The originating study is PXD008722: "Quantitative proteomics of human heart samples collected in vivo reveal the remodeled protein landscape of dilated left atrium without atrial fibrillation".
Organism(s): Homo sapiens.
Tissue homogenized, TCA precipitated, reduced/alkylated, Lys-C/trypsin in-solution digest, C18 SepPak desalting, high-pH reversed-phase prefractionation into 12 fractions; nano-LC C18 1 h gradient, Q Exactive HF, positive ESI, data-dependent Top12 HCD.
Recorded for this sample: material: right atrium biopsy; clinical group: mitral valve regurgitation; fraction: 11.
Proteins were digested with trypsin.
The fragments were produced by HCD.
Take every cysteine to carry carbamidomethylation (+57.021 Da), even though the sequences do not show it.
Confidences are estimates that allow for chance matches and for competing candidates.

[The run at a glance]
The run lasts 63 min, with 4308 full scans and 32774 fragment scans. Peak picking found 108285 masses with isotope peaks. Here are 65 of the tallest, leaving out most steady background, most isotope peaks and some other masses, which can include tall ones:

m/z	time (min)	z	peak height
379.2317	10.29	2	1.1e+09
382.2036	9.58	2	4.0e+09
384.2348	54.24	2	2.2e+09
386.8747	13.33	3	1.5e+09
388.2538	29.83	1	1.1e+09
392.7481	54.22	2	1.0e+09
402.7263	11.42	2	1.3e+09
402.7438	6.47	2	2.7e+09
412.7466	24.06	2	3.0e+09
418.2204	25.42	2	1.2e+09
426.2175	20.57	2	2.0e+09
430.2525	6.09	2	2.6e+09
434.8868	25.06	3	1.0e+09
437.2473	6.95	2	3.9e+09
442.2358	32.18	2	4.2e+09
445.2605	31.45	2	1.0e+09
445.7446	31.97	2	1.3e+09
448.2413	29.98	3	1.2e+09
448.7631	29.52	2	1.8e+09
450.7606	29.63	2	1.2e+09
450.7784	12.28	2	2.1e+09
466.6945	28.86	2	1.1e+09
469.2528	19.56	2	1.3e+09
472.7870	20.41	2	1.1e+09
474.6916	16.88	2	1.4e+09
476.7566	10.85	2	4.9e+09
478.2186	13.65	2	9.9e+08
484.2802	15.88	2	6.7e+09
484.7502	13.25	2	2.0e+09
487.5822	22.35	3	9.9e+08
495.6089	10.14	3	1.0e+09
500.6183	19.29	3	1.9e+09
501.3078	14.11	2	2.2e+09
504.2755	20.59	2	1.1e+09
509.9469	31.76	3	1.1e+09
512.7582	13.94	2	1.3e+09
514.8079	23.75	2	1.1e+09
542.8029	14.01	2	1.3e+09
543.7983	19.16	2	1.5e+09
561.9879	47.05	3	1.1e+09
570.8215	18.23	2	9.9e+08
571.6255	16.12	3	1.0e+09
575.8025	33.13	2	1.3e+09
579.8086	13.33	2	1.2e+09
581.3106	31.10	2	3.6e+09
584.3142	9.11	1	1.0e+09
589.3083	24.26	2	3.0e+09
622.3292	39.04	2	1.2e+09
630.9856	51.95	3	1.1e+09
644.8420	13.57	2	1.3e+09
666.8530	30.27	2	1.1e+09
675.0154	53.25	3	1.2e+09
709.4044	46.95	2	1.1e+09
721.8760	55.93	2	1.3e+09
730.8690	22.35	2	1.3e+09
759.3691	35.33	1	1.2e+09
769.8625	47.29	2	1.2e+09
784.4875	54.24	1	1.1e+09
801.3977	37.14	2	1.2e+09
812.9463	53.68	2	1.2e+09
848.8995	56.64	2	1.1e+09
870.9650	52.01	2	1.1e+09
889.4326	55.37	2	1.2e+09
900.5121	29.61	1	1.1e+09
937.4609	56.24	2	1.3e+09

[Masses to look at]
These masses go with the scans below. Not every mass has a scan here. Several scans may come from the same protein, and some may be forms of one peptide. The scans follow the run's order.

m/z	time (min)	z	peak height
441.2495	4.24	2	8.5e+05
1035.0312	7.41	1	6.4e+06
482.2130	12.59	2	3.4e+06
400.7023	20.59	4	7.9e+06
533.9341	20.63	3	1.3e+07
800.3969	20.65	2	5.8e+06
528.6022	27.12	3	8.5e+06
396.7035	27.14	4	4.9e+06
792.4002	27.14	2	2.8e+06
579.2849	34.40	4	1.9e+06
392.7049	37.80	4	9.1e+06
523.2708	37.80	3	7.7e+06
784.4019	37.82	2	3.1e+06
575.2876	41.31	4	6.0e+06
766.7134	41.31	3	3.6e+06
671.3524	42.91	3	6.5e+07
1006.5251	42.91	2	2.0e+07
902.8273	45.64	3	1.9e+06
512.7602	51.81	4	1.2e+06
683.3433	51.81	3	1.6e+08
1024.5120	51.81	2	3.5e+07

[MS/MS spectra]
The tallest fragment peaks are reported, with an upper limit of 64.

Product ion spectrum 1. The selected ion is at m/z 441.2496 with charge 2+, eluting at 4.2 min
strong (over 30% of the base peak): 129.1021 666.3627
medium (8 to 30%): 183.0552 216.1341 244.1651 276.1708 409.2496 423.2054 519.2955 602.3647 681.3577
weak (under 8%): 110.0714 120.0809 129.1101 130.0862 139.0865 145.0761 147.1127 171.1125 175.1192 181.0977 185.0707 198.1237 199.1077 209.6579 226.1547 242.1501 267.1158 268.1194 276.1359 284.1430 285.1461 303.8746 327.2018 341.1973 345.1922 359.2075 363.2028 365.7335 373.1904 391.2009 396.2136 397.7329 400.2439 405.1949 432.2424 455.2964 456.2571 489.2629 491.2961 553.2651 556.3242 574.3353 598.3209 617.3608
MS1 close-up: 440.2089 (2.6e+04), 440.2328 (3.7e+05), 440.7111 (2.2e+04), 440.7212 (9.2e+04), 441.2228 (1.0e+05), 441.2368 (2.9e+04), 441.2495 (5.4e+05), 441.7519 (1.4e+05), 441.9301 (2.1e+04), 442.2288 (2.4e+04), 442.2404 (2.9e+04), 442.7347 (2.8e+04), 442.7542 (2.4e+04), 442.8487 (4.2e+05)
Hits:
1. SKFKM[+15.9949]PK (prob. 0.99)
Protein: Neuroblast differentiation-associated protein AHNAK (AHNAK, Q09666) (or a close relative)
Marked peaks: immonium F at 120.0809 | y1-H2O+ at 129.1021 | y1-NH3+ at 130.0862 | y1+ at 147.1127 | b2-H2O+ at 198.1237 | b2-NH3+ at 199.1077 | b2+ at 216.1341 | y2-H2O+ at 226.1547 | y2+ at 244.1651 | y3-CH4SO+ at 327.2018 | b3-H2O+ at 345.1922 | b3+ at 363.2028 | y6-CH4SO++ at 365.7335 | y3-H2O+ at 373.1904 | y3+ at 391.2009 | y6++ at 397.7329 | prec-CH4SO++ at 409.2496 | FKM[+15.9949] internal at 423.2054 | prec-H2O++ at 432.2424 | y4-CH4SO+ at 455.2964 | b4+ at 491.2961 | y4+ at 519.2955 | b5-CH4SO+ at 574.3353 | y5-CH4SO+ at 602.3647 | y5+ at 666.3627

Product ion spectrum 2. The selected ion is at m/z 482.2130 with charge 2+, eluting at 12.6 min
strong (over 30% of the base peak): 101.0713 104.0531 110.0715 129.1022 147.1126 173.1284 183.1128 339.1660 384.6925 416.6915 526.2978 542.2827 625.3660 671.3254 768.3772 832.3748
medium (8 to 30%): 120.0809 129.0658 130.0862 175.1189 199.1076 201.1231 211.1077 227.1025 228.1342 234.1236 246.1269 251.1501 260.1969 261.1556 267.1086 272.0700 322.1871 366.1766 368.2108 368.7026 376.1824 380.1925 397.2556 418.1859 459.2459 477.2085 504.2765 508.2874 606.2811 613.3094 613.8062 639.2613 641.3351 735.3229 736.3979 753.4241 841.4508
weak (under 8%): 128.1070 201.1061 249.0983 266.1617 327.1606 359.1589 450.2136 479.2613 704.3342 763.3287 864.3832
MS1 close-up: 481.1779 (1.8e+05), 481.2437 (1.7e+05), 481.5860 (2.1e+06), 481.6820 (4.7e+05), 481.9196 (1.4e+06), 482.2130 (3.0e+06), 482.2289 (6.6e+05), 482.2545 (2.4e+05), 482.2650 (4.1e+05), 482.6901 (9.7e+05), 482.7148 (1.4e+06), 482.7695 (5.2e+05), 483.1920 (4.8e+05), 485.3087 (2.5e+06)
Hits:
1. MPEM[+15.9949]HFR (prob. 0.99)
Protein: Neuroblast differentiation-associated protein AHNAK (AHNAK, Q09666)
Marked peaks: immonium M at 104.0531 | immonium H at 110.0715 | immonium F at 120.0809 | y1+ at 175.1189 | a2+ at 201.1061 | y2+ at 322.1871 | y5-H2O++ at 359.1589 | y6-CH4SO++ at 384.6925 | y6++ at 416.6915 | prec-CH4SO++ at 450.2136 | y3+ at 459.2459 | y4-CH4SO+ at 542.2827 | y4+ at 606.2811 | y5-CH4SO+ at 671.3254 | y5+ at 735.3229 | y6-CH4SO+ at 768.3772 | y6+ at 832.3748

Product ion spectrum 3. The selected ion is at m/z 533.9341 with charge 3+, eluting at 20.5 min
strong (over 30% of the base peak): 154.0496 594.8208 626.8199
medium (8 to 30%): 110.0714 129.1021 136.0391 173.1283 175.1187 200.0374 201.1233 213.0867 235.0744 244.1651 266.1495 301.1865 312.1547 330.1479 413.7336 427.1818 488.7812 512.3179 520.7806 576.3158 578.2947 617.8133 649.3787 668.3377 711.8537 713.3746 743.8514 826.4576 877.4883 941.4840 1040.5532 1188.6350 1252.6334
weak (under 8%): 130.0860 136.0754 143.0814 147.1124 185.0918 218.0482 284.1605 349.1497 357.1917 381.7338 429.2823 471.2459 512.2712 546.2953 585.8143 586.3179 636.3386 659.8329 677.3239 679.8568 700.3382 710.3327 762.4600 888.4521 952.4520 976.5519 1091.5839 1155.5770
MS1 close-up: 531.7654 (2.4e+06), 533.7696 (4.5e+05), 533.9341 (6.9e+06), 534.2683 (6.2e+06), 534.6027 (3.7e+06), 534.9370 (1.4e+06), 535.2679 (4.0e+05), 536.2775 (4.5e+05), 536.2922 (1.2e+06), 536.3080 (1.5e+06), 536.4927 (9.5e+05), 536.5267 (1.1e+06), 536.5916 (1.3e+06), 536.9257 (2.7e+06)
Hits:
1. ISM[+15.9949]PDVDLHM[+15.9949]KGPK (prob. 0.99)
Protein: Neuroblast differentiation-associated protein AHNAK (AHNAK, Q09666)
Marked peaks: immonium H at 110.0714 | y1-H2O+ at 129.1021 | y1-NH3+ at 130.0860 | y1+ at 147.1124 | a2+ at 173.1283 | PD-CO internal at 185.0918 | b2+ at 201.1233 | PD internal at 213.0867 | SM[+15.9949] internal at 235.0744 | y2+ at 244.1651 | y3-NH3+ at 284.1605 | y3+ at 301.1865 | PDV internal at 312.1547 | b3-H2O+ at 330.1479 | y6++ at 357.1917 | y7-CH4SO++ at 381.7338 | y7++ at 413.7336 | PDVD internal at 427.1818 | y4+ at 429.2823 | y8++ at 471.2459 | y9-CH4SO++ at 488.7812 | y9-NH3++ at 512.2712 | y5-CH4SO+ at 512.3179 | y9++ at 520.7806 | y10-CH4SO++ at 546.2953 | y5+ at 576.3158 | y10++ at 578.2947 | y11-CH4SO++ at 594.8208 | y11-H2O++ at 617.8133 | y11++ at 626.8199 | y6-CH4SO+ at 649.3787 | y12-CH4SO++ at 668.3377 | PDVDLH internal at 677.3239 | y12++ at 700.3382 | b7-CH4SO+ at 710.3327 | y13-CH4SO++ at 711.8537 | y6+ at 713.3746 | y13++ at 743.8514 | y7-CH4SO+ at 762.4600 | y7+ at 826.4576 | y8-CH4SO+ at 877.4883 | y8+ at 941.4840 | y9-CH4SO+ at 976.5519 | y9+ at 1040.5532 | y10-CH4SO+ at 1091.5839 | y10+ at 1155.5770 | y11-CH4SO+ at 1188.6350 | y11+ at 1252.6334

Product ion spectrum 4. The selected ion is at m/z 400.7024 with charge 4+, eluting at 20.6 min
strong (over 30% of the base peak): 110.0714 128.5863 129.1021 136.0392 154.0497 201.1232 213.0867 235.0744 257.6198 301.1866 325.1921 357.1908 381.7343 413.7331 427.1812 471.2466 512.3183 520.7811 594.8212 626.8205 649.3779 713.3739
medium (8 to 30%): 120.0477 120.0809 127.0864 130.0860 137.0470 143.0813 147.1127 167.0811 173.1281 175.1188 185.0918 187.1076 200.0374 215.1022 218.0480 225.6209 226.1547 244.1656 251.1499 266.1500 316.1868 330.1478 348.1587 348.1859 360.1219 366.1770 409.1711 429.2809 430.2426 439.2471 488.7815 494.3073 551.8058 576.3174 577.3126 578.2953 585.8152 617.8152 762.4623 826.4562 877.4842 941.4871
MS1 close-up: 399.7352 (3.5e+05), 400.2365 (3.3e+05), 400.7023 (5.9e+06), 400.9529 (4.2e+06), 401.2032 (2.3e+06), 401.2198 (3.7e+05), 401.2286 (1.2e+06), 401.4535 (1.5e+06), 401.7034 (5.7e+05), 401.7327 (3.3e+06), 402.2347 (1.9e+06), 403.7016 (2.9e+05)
Same neutral mass as scan 3, in a different charge state and at about the same time. Shared peaks include that scan's y6++, y7+, y7++, y8+, y8++, y9++, y10++ and y11++.
Hits:
1. ISM[+15.9949]PDVDLHM[+15.9949]KGPK (prob. 0.99)
Protein: Neuroblast differentiation-associated protein AHNAK (AHNAK, Q09666)
Marked peaks: immonium H at 110.0714 | y1-H2O+ at 129.1021 | y1-NH3+ at 130.0860 | y1+ at 147.1127 | a2+ at 173.1281 | b2+ at 201.1232 | y2-H2O+ at 226.1547 | y2+ at 244.1656 | y3+ at 301.1866 | y6-CH4SO++ at 325.1921 | b3-H2O+ at 330.1478 | b3+ at 348.1587 | y6++ at 357.1908 | M[+15.9949]PD internal at 360.1219 | DLH internal at 366.1770 | y7-CH4SO++ at 381.7343 | y7++ at 413.7331 | PDVD internal at 427.1812 | y4+ at 429.2809 | y8-CH4SO++ at 439.2471 | y8++ at 471.2466 | y9-CH4SO++ at 488.7815 | y5-CH4SO+ at 512.3183 | y9++ at 520.7811 | y5+ at 576.3174 | y10++ at 578.2953 | y11-CH4SO++ at 594.8212 | y11-H2O++ at 617.8152 | y11++ at 626.8205 | y6-CH4SO+ at 649.3779 | y6+ at 713.3739 | y7-CH4SO+ at 762.4623 | y7+ at 826.4562 | y8-CH4SO+ at 877.4842 | y8+ at 941.4871

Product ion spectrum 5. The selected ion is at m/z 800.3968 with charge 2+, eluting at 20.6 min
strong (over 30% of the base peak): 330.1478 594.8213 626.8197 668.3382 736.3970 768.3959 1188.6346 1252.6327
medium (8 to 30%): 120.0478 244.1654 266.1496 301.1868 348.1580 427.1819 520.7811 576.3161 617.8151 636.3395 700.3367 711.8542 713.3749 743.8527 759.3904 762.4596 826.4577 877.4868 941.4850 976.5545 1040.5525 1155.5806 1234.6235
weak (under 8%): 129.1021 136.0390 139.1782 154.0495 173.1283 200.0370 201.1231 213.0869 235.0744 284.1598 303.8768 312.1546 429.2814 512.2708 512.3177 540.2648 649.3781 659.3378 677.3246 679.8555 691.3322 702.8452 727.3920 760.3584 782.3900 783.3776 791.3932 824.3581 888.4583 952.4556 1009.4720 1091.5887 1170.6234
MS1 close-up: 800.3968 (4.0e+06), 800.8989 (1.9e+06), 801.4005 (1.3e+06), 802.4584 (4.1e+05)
The same neutral mass as scan 3, at another charge and at about the same time. Recurring here: scan 3's y8+, y9+, y9++, y10+, y11+, y11++, y12++ and y13++.
Hits:
1. ISM[+15.9949]PDVDLHM[+15.9949]KGPK (prob. 0.99)
Protein: Neuroblast differentiation-associated protein AHNAK (AHNAK, Q09666)
Marked peaks: y1-H2O+ at 129.1021 | a2+ at 173.1283 | b2+ at 201.1231 | PD internal at 213.0869 | SM[+15.9949] internal at 235.0744 | y2+ at 244.1654 | y3-NH3+ at 284.1598 | y3+ at 301.1868 | PDV internal at 312.1546 | b3-H2O+ at 330.1478 | b3+ at 348.1580 | PDVD internal at 427.1819 | y4+ at 429.2814 | y9-NH3++ at 512.2708 | y5-CH4SO+ at 512.3177 | y9++ at 520.7811 | PDVDL internal at 540.2648 | y5+ at 576.3161 | y11-CH4SO++ at 594.8213 | y11-H2O++ at 617.8151 | y11++ at 626.8197 | y6-CH4SO+ at 649.3781 | y12-CH4SO++ at 668.3382 | PDVDLH internal at 677.3246 | y12-H2O++ at 691.3322 | y12++ at 700.3367 | y13-CH4SO++ at 711.8542 | y6+ at 713.3749 | y13++ at 743.8527 | y7-CH4SO+ at 762.4596 | prec-CH4SO++ at 768.3959 | prec-H2O++ at 791.3932 | y7+ at 826.4577 | y8-CH4SO+ at 877.4868 | y8+ at 941.4850 | y9-CH4SO+ at 976.5545 | y9+ at 1040.5525 | y10-CH4SO+ at 1091.5887 | y10+ at 1155.5806 | y11-CH4SO+ at 1188.6346 | y11-H2O+ at 1234.6235 | y11+ at 1252.6327

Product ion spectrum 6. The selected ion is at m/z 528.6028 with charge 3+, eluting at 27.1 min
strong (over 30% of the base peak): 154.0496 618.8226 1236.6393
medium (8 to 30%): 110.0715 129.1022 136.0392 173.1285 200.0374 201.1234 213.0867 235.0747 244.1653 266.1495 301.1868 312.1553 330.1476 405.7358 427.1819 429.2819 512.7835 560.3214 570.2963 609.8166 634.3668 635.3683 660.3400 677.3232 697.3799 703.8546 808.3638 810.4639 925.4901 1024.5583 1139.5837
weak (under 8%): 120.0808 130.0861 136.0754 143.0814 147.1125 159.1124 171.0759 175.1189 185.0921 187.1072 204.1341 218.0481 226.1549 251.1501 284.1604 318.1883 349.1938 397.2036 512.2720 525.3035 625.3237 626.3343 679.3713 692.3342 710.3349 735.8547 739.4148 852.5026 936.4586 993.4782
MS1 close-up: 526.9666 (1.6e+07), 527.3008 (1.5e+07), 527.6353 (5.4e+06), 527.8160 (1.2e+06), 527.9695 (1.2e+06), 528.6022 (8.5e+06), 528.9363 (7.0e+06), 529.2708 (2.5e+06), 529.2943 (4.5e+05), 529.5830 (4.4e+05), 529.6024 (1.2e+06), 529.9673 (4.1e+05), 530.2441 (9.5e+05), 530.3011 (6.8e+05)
Against scan 5, the neutral mass is about 15.99 Da lighter. The peaks in common include that scan's b2+, y2+, y3+ and y4+. Moved by the same mass: scan 5's y5+ to 560.3214, y6+ to 697.3799, y7+ to 810.4639, y8+ to 925.4901, y9+ to 1024.5583.
Hits:
1. ISM[+15.9949]PDVDLHMKGPK (prob. 0.99)
Protein: Neuroblast differentiation-associated protein AHNAK (AHNAK, Q09666)
Marked peaks: immonium H at 110.0715 | y1-H2O+ at 129.1022 | y1-NH3+ at 130.0861 | y1+ at 147.1125 | a2+ at 173.1285 | PD-CO internal at 185.0921 | b2+ at 201.1234 | PD internal at 213.0867 | y2-H2O+ at 226.1549 | SM[+15.9949] internal at 235.0747 | y2+ at 244.1653 | LH internal at 251.1501 | y3-NH3+ at 284.1604 | y3+ at 301.1868 | PDV internal at 312.1553 | b3-H2O+ at 330.1476 | y6++ at 349.1938 | HMK internal at 397.2036 | y7++ at 405.7358 | PDVD internal at 427.1819 | y4+ at 429.2819 | y9++ at 512.7835 | y5+ at 560.3214 | y10++ at 570.2963 | y11-H2O++ at 609.8166 | y11++ at 618.8226 | y12-CH4SO++ at 660.3400 | PDVDLH internal at 677.3232 | y12++ at 692.3342 | y6+ at 697.3799 | y13-CH4SO++ at 703.8546 | b13-H2O++ at 710.3349 | y13++ at 735.8547 | y7+ at 810.4639 | y8+ at 925.4901 | y9+ at 1024.5583 | y10+ at 1139.5837 | y11+ at 1236.6393

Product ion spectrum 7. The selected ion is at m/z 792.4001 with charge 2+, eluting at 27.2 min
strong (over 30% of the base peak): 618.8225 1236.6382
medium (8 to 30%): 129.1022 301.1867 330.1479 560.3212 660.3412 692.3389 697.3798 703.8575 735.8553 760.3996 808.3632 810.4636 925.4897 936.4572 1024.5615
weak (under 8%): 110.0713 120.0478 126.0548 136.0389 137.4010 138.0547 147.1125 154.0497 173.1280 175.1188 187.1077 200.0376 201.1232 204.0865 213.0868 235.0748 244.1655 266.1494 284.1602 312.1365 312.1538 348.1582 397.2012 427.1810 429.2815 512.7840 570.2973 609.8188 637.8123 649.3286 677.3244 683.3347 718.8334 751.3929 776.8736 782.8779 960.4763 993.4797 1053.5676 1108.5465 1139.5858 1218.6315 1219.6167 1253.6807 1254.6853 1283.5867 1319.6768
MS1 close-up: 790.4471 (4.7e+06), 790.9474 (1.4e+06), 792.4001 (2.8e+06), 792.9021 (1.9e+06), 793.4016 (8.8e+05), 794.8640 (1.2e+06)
The same neutral mass as scan 6, in a different charge state and at about the same time. Shared peaks include that scan's y9+, y9++, y10+, y10++, y11+, y11++, y12++ and y13++.
Hits:
1. ISM[+15.9949]PDVDLHMKGPK (prob. 0.99)
Protein: Neuroblast differentiation-associated protein AHNAK (AHNAK, Q09666)
Marked peaks: immonium H at 110.0713 | y1-H2O+ at 129.1022 | y1+ at 147.1125 | a2+ at 173.1280 | b2+ at 201.1232 | PD internal at 213.0868 | SM[+15.9949] internal at 235.0748 | y2+ at 244.1655 | y3-NH3+ at 284.1602 | y3+ at 301.1867 | PDV internal at 312.1538 | b3-H2O+ at 330.1479 | b3+ at 348.1582 | HMK internal at 397.2012 | PDVD internal at 427.1810 | y4+ at 429.2815 | y9++ at 512.7840 | y5+ at 560.3212 | y10++ at 570.2973 | y11-H2O++ at 609.8188 | y11++ at 618.8225 | y12-CH4SO++ at 660.3412 | PDVDLH internal at 677.3244 | y12-H2O++ at 683.3347 | y12++ at 692.3389 | y6+ at 697.3798 | y13-CH4SO++ at 703.8575 | y13++ at 735.8553 | prec-CH4SO++ at 760.3996 | y7+ at 810.4636 | y8+ at 925.4897 | b9-CH4SO+ at 960.4763 | y9+ at 1024.5615 | y10+ at 1139.5858 | y11-H2O+ at 1218.6315 | y11-NH3+ at 1219.6167 | y11+ at 1236.6382 | y12-CH4SO+ at 1319.6768

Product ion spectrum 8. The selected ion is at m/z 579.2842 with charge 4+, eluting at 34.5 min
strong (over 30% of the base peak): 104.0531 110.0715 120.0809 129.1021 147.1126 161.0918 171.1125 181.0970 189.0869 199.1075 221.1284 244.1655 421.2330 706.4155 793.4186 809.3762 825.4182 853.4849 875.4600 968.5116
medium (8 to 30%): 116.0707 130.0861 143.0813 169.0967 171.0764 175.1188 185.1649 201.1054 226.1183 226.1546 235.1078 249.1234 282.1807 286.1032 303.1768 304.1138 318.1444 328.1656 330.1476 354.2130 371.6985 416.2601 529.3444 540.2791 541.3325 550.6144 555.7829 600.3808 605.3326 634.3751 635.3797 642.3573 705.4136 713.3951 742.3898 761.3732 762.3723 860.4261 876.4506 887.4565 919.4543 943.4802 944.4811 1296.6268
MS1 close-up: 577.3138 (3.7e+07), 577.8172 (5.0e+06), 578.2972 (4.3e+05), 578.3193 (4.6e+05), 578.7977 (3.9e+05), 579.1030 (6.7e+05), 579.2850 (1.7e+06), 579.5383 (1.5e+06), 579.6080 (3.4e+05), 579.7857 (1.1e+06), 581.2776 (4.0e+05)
Hits:
1. MPTFSTPGAKGEGPDVHM[+15.9949]TLPK (prob. 0.90)
Protein: Neuroblast differentiation-associated protein AHNAK (AHNAK, Q09666)
Marked peaks: immonium M at 104.0531 | immonium H at 110.0715 | immonium F at 120.0809 | y1-H2O+ at 129.1021 | y1-NH3+ at 130.0861 | y1+ at 147.1126 | a2+ at 201.1054 | PGA internal at 226.1183 | y2-H2O+ at 226.1546 | y2+ at 244.1655 | b3+ at 330.1476 | PGAK internal at 354.2130 | y6++ at 371.6985 | y7++ at 421.2330 | PGAKGE internal at 540.2791 | y5-CH4SO+ at 541.3325 | y16+++ at 550.6144 | y10++ at 555.7829 | y5+ at 605.3326 | y6+ at 742.3898 | y16-CH4SO++ at 793.4186 | y16++ at 825.4182 | y18-CH4SO++ at 887.4565 | y18++ at 919.4543 | y12+ at 1296.6268

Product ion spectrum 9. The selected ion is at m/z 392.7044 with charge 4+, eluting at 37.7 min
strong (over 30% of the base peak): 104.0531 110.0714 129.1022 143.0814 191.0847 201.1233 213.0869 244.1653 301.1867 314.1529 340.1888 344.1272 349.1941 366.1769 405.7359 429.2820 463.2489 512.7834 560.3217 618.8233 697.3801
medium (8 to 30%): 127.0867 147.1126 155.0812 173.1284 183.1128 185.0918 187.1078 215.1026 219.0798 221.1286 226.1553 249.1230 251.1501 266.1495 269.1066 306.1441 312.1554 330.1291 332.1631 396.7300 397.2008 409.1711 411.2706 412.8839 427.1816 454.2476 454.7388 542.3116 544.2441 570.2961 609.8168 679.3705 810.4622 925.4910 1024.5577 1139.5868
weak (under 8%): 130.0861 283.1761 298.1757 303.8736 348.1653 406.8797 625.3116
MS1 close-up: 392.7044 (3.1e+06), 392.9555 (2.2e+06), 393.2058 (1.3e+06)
Relative to scan 7, this peptide measures about 16.00 Da lighter. The peaks in common include that scan's y6+, y7+, y8+, y9+, y9++, y10+, y10++ and y11++. Shifted by that mass: scan 7's b3+ to 332.1631.
Hits:
1. ISMPDVDLHMKGPK (prob. 0.99)
Protein: Neuroblast differentiation-associated protein AHNAK (AHNAK, Q09666)
Marked peaks: immonium M at 104.0531 | immonium H at 110.0714 | GP-CO internal at 127.0867 | y1-H2O+ at 129.1022 | y1-NH3+ at 130.0861 | y1+ at 147.1126 | GP internal at 155.0812 | a2+ at 173.1284 | b2-H2O+ at 183.1128 | PD-CO internal at 185.0918 | DV-CO internal at 187.1078 | SM-CO internal at 191.0847 | b2+ at 201.1233 | PD internal at 213.0869 | DV internal at 215.1026 | SM internal at 219.0798 | y2-H2O+ at 226.1553 | y2+ at 244.1653 | LH internal at 251.1501 | HM internal at 269.1066 | y3-H2O+ at 283.1761 | y3+ at 301.1867 | PDV internal at 312.1554 | b3-H2O+ at 314.1529 | DVD internal at 330.1291 | b3+ at 332.1631 | MPD internal at 344.1272 | y6++ at 349.1941 | DLH internal at 366.1769 | HMK internal at 397.2008 | y7++ at 405.7359 | y4-H2O+ at 411.2706 | y11+++ at 412.8839 | PDVD internal at 427.1816 | y4+ at 429.2820 | y8-H2O++ at 454.2476 | y8-NH3++ at 454.7388 | y8++ at 463.2489 | y9++ at 512.7834 | b5+ at 544.2441 | y5+ at 560.3217 | y10++ at 570.2961 | y11-H2O++ at 609.8168 | y11++ at 618.8233 | y6+ at 697.3801 | y7+ at 810.4622 | y8+ at 925.4910 | y9+ at 1024.5577 | y10+ at 1139.5868

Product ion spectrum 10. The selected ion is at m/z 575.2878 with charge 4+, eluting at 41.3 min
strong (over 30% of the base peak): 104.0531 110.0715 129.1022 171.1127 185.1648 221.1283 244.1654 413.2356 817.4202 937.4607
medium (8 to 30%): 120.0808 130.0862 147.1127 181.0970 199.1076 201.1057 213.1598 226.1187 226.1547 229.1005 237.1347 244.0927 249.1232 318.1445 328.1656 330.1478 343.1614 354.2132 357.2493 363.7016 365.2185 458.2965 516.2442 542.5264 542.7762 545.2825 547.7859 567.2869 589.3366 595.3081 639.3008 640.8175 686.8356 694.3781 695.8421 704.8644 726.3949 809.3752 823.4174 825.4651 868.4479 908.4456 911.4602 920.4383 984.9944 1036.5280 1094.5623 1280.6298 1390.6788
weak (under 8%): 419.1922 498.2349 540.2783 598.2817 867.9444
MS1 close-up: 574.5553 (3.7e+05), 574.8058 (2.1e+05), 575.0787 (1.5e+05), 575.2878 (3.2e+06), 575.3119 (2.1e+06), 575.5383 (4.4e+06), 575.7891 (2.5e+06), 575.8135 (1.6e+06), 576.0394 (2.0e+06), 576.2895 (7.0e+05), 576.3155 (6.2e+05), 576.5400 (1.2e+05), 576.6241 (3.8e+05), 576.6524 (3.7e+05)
Against scan 8, the neutral mass is about 15.99 Da lighter. The peaks in common include that scan's b3+, y1+ and y2+. Shifted by that mass, divided by the ion's charge: that scan's y5+ to 589.3366, y6+ to 726.3949, y6++ to 363.7016, y7++ to 413.2356, y10++ to 547.7859.
Hits:
1. MPTFSTPGAKGEGPDVHMTLPK (prob. 0.99)
Protein: Neuroblast differentiation-associated protein AHNAK (AHNAK, Q09666)
Marked peaks: immonium M at 104.0531 | immonium H at 110.0715 | immonium F at 120.0808 | y1-H2O+ at 129.1022 | y1-NH3+ at 130.0862 | y1+ at 147.1127 | PT-CO internal at 171.1127 | PT-H2O internal at 181.0970 | PT internal at 199.1076 | a2+ at 201.1057 | TF-CO internal at 221.1283 | PGA internal at 226.1187 | y2-H2O+ at 226.1547 | b2+ at 229.1005 | VH internal at 237.1347 | GEG internal at 244.0927 | y2+ at 244.1654 | TF internal at 249.1232 | b3+ at 330.1478 | STPG internal at 343.1614 | PGAK internal at 354.2132 | y3+ at 357.2493 | y6++ at 363.7016 | y7++ at 413.2356 | y4+ at 458.2965 | PGAKGE internal at 540.2783 | y21++++ at 542.5264 | y21++++ iso1 at 542.7762 | y16+++ at 545.2825 | y10++ at 547.7859 | y5+ at 589.3366 | y12++ at 640.8175 | y13++ at 704.8644 | y6+ at 726.3949 | y16++ at 817.4202 | y7+ at 825.4651 | y17++ at 867.9444 | y17++ iso1 at 868.4479 | y18++ at 911.4602 | y19++ at 984.9944 | y10+ at 1094.5623 | y12+ at 1280.6298

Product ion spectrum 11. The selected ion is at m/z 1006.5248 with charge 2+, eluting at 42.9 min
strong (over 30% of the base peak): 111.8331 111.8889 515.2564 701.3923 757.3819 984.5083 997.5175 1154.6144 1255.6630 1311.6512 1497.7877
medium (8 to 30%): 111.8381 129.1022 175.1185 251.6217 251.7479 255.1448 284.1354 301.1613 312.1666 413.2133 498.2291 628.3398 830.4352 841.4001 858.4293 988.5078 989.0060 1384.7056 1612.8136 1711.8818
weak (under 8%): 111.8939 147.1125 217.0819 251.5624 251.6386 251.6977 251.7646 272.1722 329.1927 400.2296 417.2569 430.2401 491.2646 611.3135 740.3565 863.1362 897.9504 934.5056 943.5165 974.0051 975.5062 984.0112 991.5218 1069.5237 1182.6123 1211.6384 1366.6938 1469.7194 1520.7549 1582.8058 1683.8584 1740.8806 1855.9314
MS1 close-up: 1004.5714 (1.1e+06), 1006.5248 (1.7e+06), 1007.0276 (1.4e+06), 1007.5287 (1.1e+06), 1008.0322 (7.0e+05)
Hits:
1. GSRVDIETPNLEGTLTGPR (prob. 0.99)
Protein: Neuroblast differentiation-associated protein AHNAK (AHNAK, Q09666)
Marked peaks: y1+ at 175.1185 | y2-NH3+ at 255.1448 | y2+ at 272.1722 | b3-NH3+ at 284.1354 | b3+ at 301.1613 | y3-NH3+ at 312.1666 | y3+ at 329.1927 | b4+ at 400.2296 | y4-NH3+ at 413.2133 | y4+ at 430.2401 | b5-NH3+ at 498.2291 | b5+ at 515.2564 | b6-NH3+ at 611.3135 | b6+ at 628.3398 | y7+ at 701.3923 | b7-NH3+ at 740.3565 | b7+ at 757.3819 | y8+ at 830.4352 | b8-NH3+ at 841.4001 | b8+ at 858.4293 | y9+ at 943.5165 | prec-H2O++ at 997.5175 | b10+ at 1069.5237 | y11+ at 1154.6144 | b11+ at 1182.6123 | y12+ at 1255.6630 | b12+ at 1311.6512 | y13-H2O+ at 1366.6938 | y13+ at 1384.7056 | b14+ at 1469.7194 | y14+ at 1497.7877 | b15+ at 1582.8058 | y15+ at 1612.8136 | b16+ at 1683.8584 | y16+ at 1711.8818 | b17+ at 1740.8806

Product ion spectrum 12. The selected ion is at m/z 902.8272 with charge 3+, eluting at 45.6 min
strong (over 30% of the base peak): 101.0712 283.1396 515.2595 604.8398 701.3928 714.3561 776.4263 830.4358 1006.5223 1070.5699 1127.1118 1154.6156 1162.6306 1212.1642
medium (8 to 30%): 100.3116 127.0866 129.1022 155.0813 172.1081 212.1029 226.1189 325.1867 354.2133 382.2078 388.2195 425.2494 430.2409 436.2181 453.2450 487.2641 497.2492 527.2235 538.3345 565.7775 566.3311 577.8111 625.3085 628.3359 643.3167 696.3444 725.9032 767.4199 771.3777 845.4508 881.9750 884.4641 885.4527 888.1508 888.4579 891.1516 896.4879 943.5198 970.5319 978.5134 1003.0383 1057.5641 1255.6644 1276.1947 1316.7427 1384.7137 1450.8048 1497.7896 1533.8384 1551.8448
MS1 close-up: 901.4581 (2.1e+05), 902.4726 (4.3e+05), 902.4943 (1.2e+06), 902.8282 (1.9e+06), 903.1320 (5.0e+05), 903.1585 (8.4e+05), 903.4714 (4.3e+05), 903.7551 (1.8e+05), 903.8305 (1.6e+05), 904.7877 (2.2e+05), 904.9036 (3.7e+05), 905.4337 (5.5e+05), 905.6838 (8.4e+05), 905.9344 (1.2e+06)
Hits:
1. GPQVALKGSRVDIETPNLEGTLTGPR picked at isotope +1 (prob. 0.99)
Protein: Neuroblast differentiation-associated protein AHNAK (AHNAK, Q09666)
Marked peaks: immonium Q at 101.0712 | a2+ at 127.0866 | b2+ at 155.0813 | PN internal at 212.1029 | PQ internal at 226.1189 | b3+ at 283.1396 | PQV internal at 325.1867 | a4+ at 354.2133 | b4+ at 382.2078 | a5+ at 425.2494 | y4+ at 430.2409 | b5-NH3+ at 436.2181 | b5+ at 453.2450 | a6+ at 538.3345 | b6+ at 566.3311 | y11++ at 577.8111 | b12++ at 604.8398 | y12++ at 628.3359 | y7+ at 701.3928 | b14++ at 725.9032 | b15-H2O++ at 767.4199 | b15++ at 776.4263 | y8+ at 830.4358 | b17++ at 881.9750 | prec-H2O+++ at 896.4879 | y9+ at 943.5198 | b19++ at 1003.0383 | y19++ at 1006.5223 | y10+ at 1057.5641 | y20++ at 1070.5699 | y21++ at 1127.1118 | y11+ at 1154.6156 | y22++ at 1162.6306 | y23++ at 1212.1642 | y12+ at 1255.6644 | y24++ at 1276.1947 | y13+ at 1384.7137 | b14+ at 1450.8048 | y14+ at 1497.7896 | b15-H2O+ at 1533.8384 | b15+ at 1551.8448

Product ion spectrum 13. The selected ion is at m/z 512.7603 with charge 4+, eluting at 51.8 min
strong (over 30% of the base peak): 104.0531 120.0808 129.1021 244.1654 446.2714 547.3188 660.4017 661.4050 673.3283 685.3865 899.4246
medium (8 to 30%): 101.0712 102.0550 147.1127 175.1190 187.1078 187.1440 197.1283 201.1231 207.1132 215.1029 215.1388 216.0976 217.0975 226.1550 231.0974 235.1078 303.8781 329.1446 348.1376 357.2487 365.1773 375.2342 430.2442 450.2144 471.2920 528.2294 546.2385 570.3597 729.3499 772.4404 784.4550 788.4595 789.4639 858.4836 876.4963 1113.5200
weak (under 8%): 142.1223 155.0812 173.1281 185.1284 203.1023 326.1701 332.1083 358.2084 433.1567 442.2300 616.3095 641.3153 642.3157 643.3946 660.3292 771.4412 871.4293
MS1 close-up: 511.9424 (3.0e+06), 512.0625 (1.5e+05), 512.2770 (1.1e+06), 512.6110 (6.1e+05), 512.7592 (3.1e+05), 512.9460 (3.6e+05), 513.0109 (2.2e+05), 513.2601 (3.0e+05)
Hits:
1. FSMPGFKGEGPEVDVNLPK (prob. 0.90)
Protein: Neuroblast differentiation-associated protein AHNAK (AHNAK, Q09666)
Marked peaks: immonium E at 102.0550 | immonium M at 104.0531 | immonium F at 120.0808 | y1-H2O+ at 129.1021 | y1+ at 147.1127 | a2+ at 207.1132 | b2-H2O+ at 217.0975 | y2-H2O+ at 226.1550 | b2+ at 235.1078 | y2+ at 244.1654 | PEV internal at 326.1701 | DVN internal at 329.1446 | b3-H2O+ at 348.1376 | y3+ at 357.2487 | PGFK internal at 430.2442 | DVNL internal at 442.2300 | y4+ at 471.2920 | y5+ at 570.3597 | PGFKGE internal at 616.3095 | y6+ at 685.3865 | y7+ at 784.4550
Another precursor seems to contribute: ITESDLSQLTASIR/3 at m/z 511.94, with y1+ at 175.1190 | b2+ at 215.1388 | y3+ at 375.2342 | y4+ at 446.2714 | b5+ at 546.2385 | y5+ at 547.3188 | y6+ at 660.4017 | y7+ at 788.4595

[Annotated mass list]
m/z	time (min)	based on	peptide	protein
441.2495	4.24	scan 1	SKFKM[+15.9949]PK	AHNAK (or a close relative)
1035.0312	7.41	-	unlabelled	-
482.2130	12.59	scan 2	MPEM[+15.9949]HFR	AHNAK
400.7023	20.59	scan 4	ISM[+15.9949]PDVDLHM[+15.9949]KGPK	AHNAK
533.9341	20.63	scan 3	ISM[+15.9949]PDVDLHM[+15.9949]KGPK	AHNAK
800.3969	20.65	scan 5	ISM[+15.9949]PDVDLHM[+15.9949]KGPK	AHNAK
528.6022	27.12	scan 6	ISM[+15.9949]PDVDLHMKGPK	AHNAK
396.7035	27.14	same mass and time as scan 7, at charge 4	ISM[+15.9949]PDVDLHMKGPK	AHNAK
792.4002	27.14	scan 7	ISM[+15.9949]PDVDLHMKGPK	AHNAK
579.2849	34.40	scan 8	MPTFSTPGAKGEGPDVHM[+15.9949]TLPK	AHNAK
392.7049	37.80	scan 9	ISMPDVDLHMKGPK	AHNAK
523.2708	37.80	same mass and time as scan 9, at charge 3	ISMPDVDLHMKGPK	AHNAK
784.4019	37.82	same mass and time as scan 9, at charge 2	ISMPDVDLHMKGPK	AHNAK
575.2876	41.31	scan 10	MPTFSTPGAKGEGPDVHMTLPK	AHNAK
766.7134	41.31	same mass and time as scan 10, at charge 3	MPTFSTPGAKGEGPDVHMTLPK	AHNAK
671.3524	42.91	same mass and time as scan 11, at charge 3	GSRVDIETPNLEGTLTGPR	AHNAK
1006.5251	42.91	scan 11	GSRVDIETPNLEGTLTGPR	AHNAK
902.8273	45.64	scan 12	GPQVALKGSRVDIETPNLEGTLTGPR picked at isotope +1	AHNAK
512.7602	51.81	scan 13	FSMPGFKGEGPEVDVNLPK	AHNAK
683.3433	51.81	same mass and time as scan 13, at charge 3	FSMPGFKGEGPEVDVNLPK	AHNAK
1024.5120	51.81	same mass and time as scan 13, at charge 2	FSMPGFKGEGPEVDVNLPK	AHNAK

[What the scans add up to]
- Scans 1, 2, 3, 4, 5, 6, 7, 8, 9, 10, 11, 12 and 13: 7 peptides of Neuroblast differentiation-associated protein AHNAK (AHNAK, Q09666). These scans cover residues 531-556, 633-654, 946-959, 1057-1063, 1767-1773 and 2251-2269 of its 5890 residues. 1 of the peptides could also come from a close relative.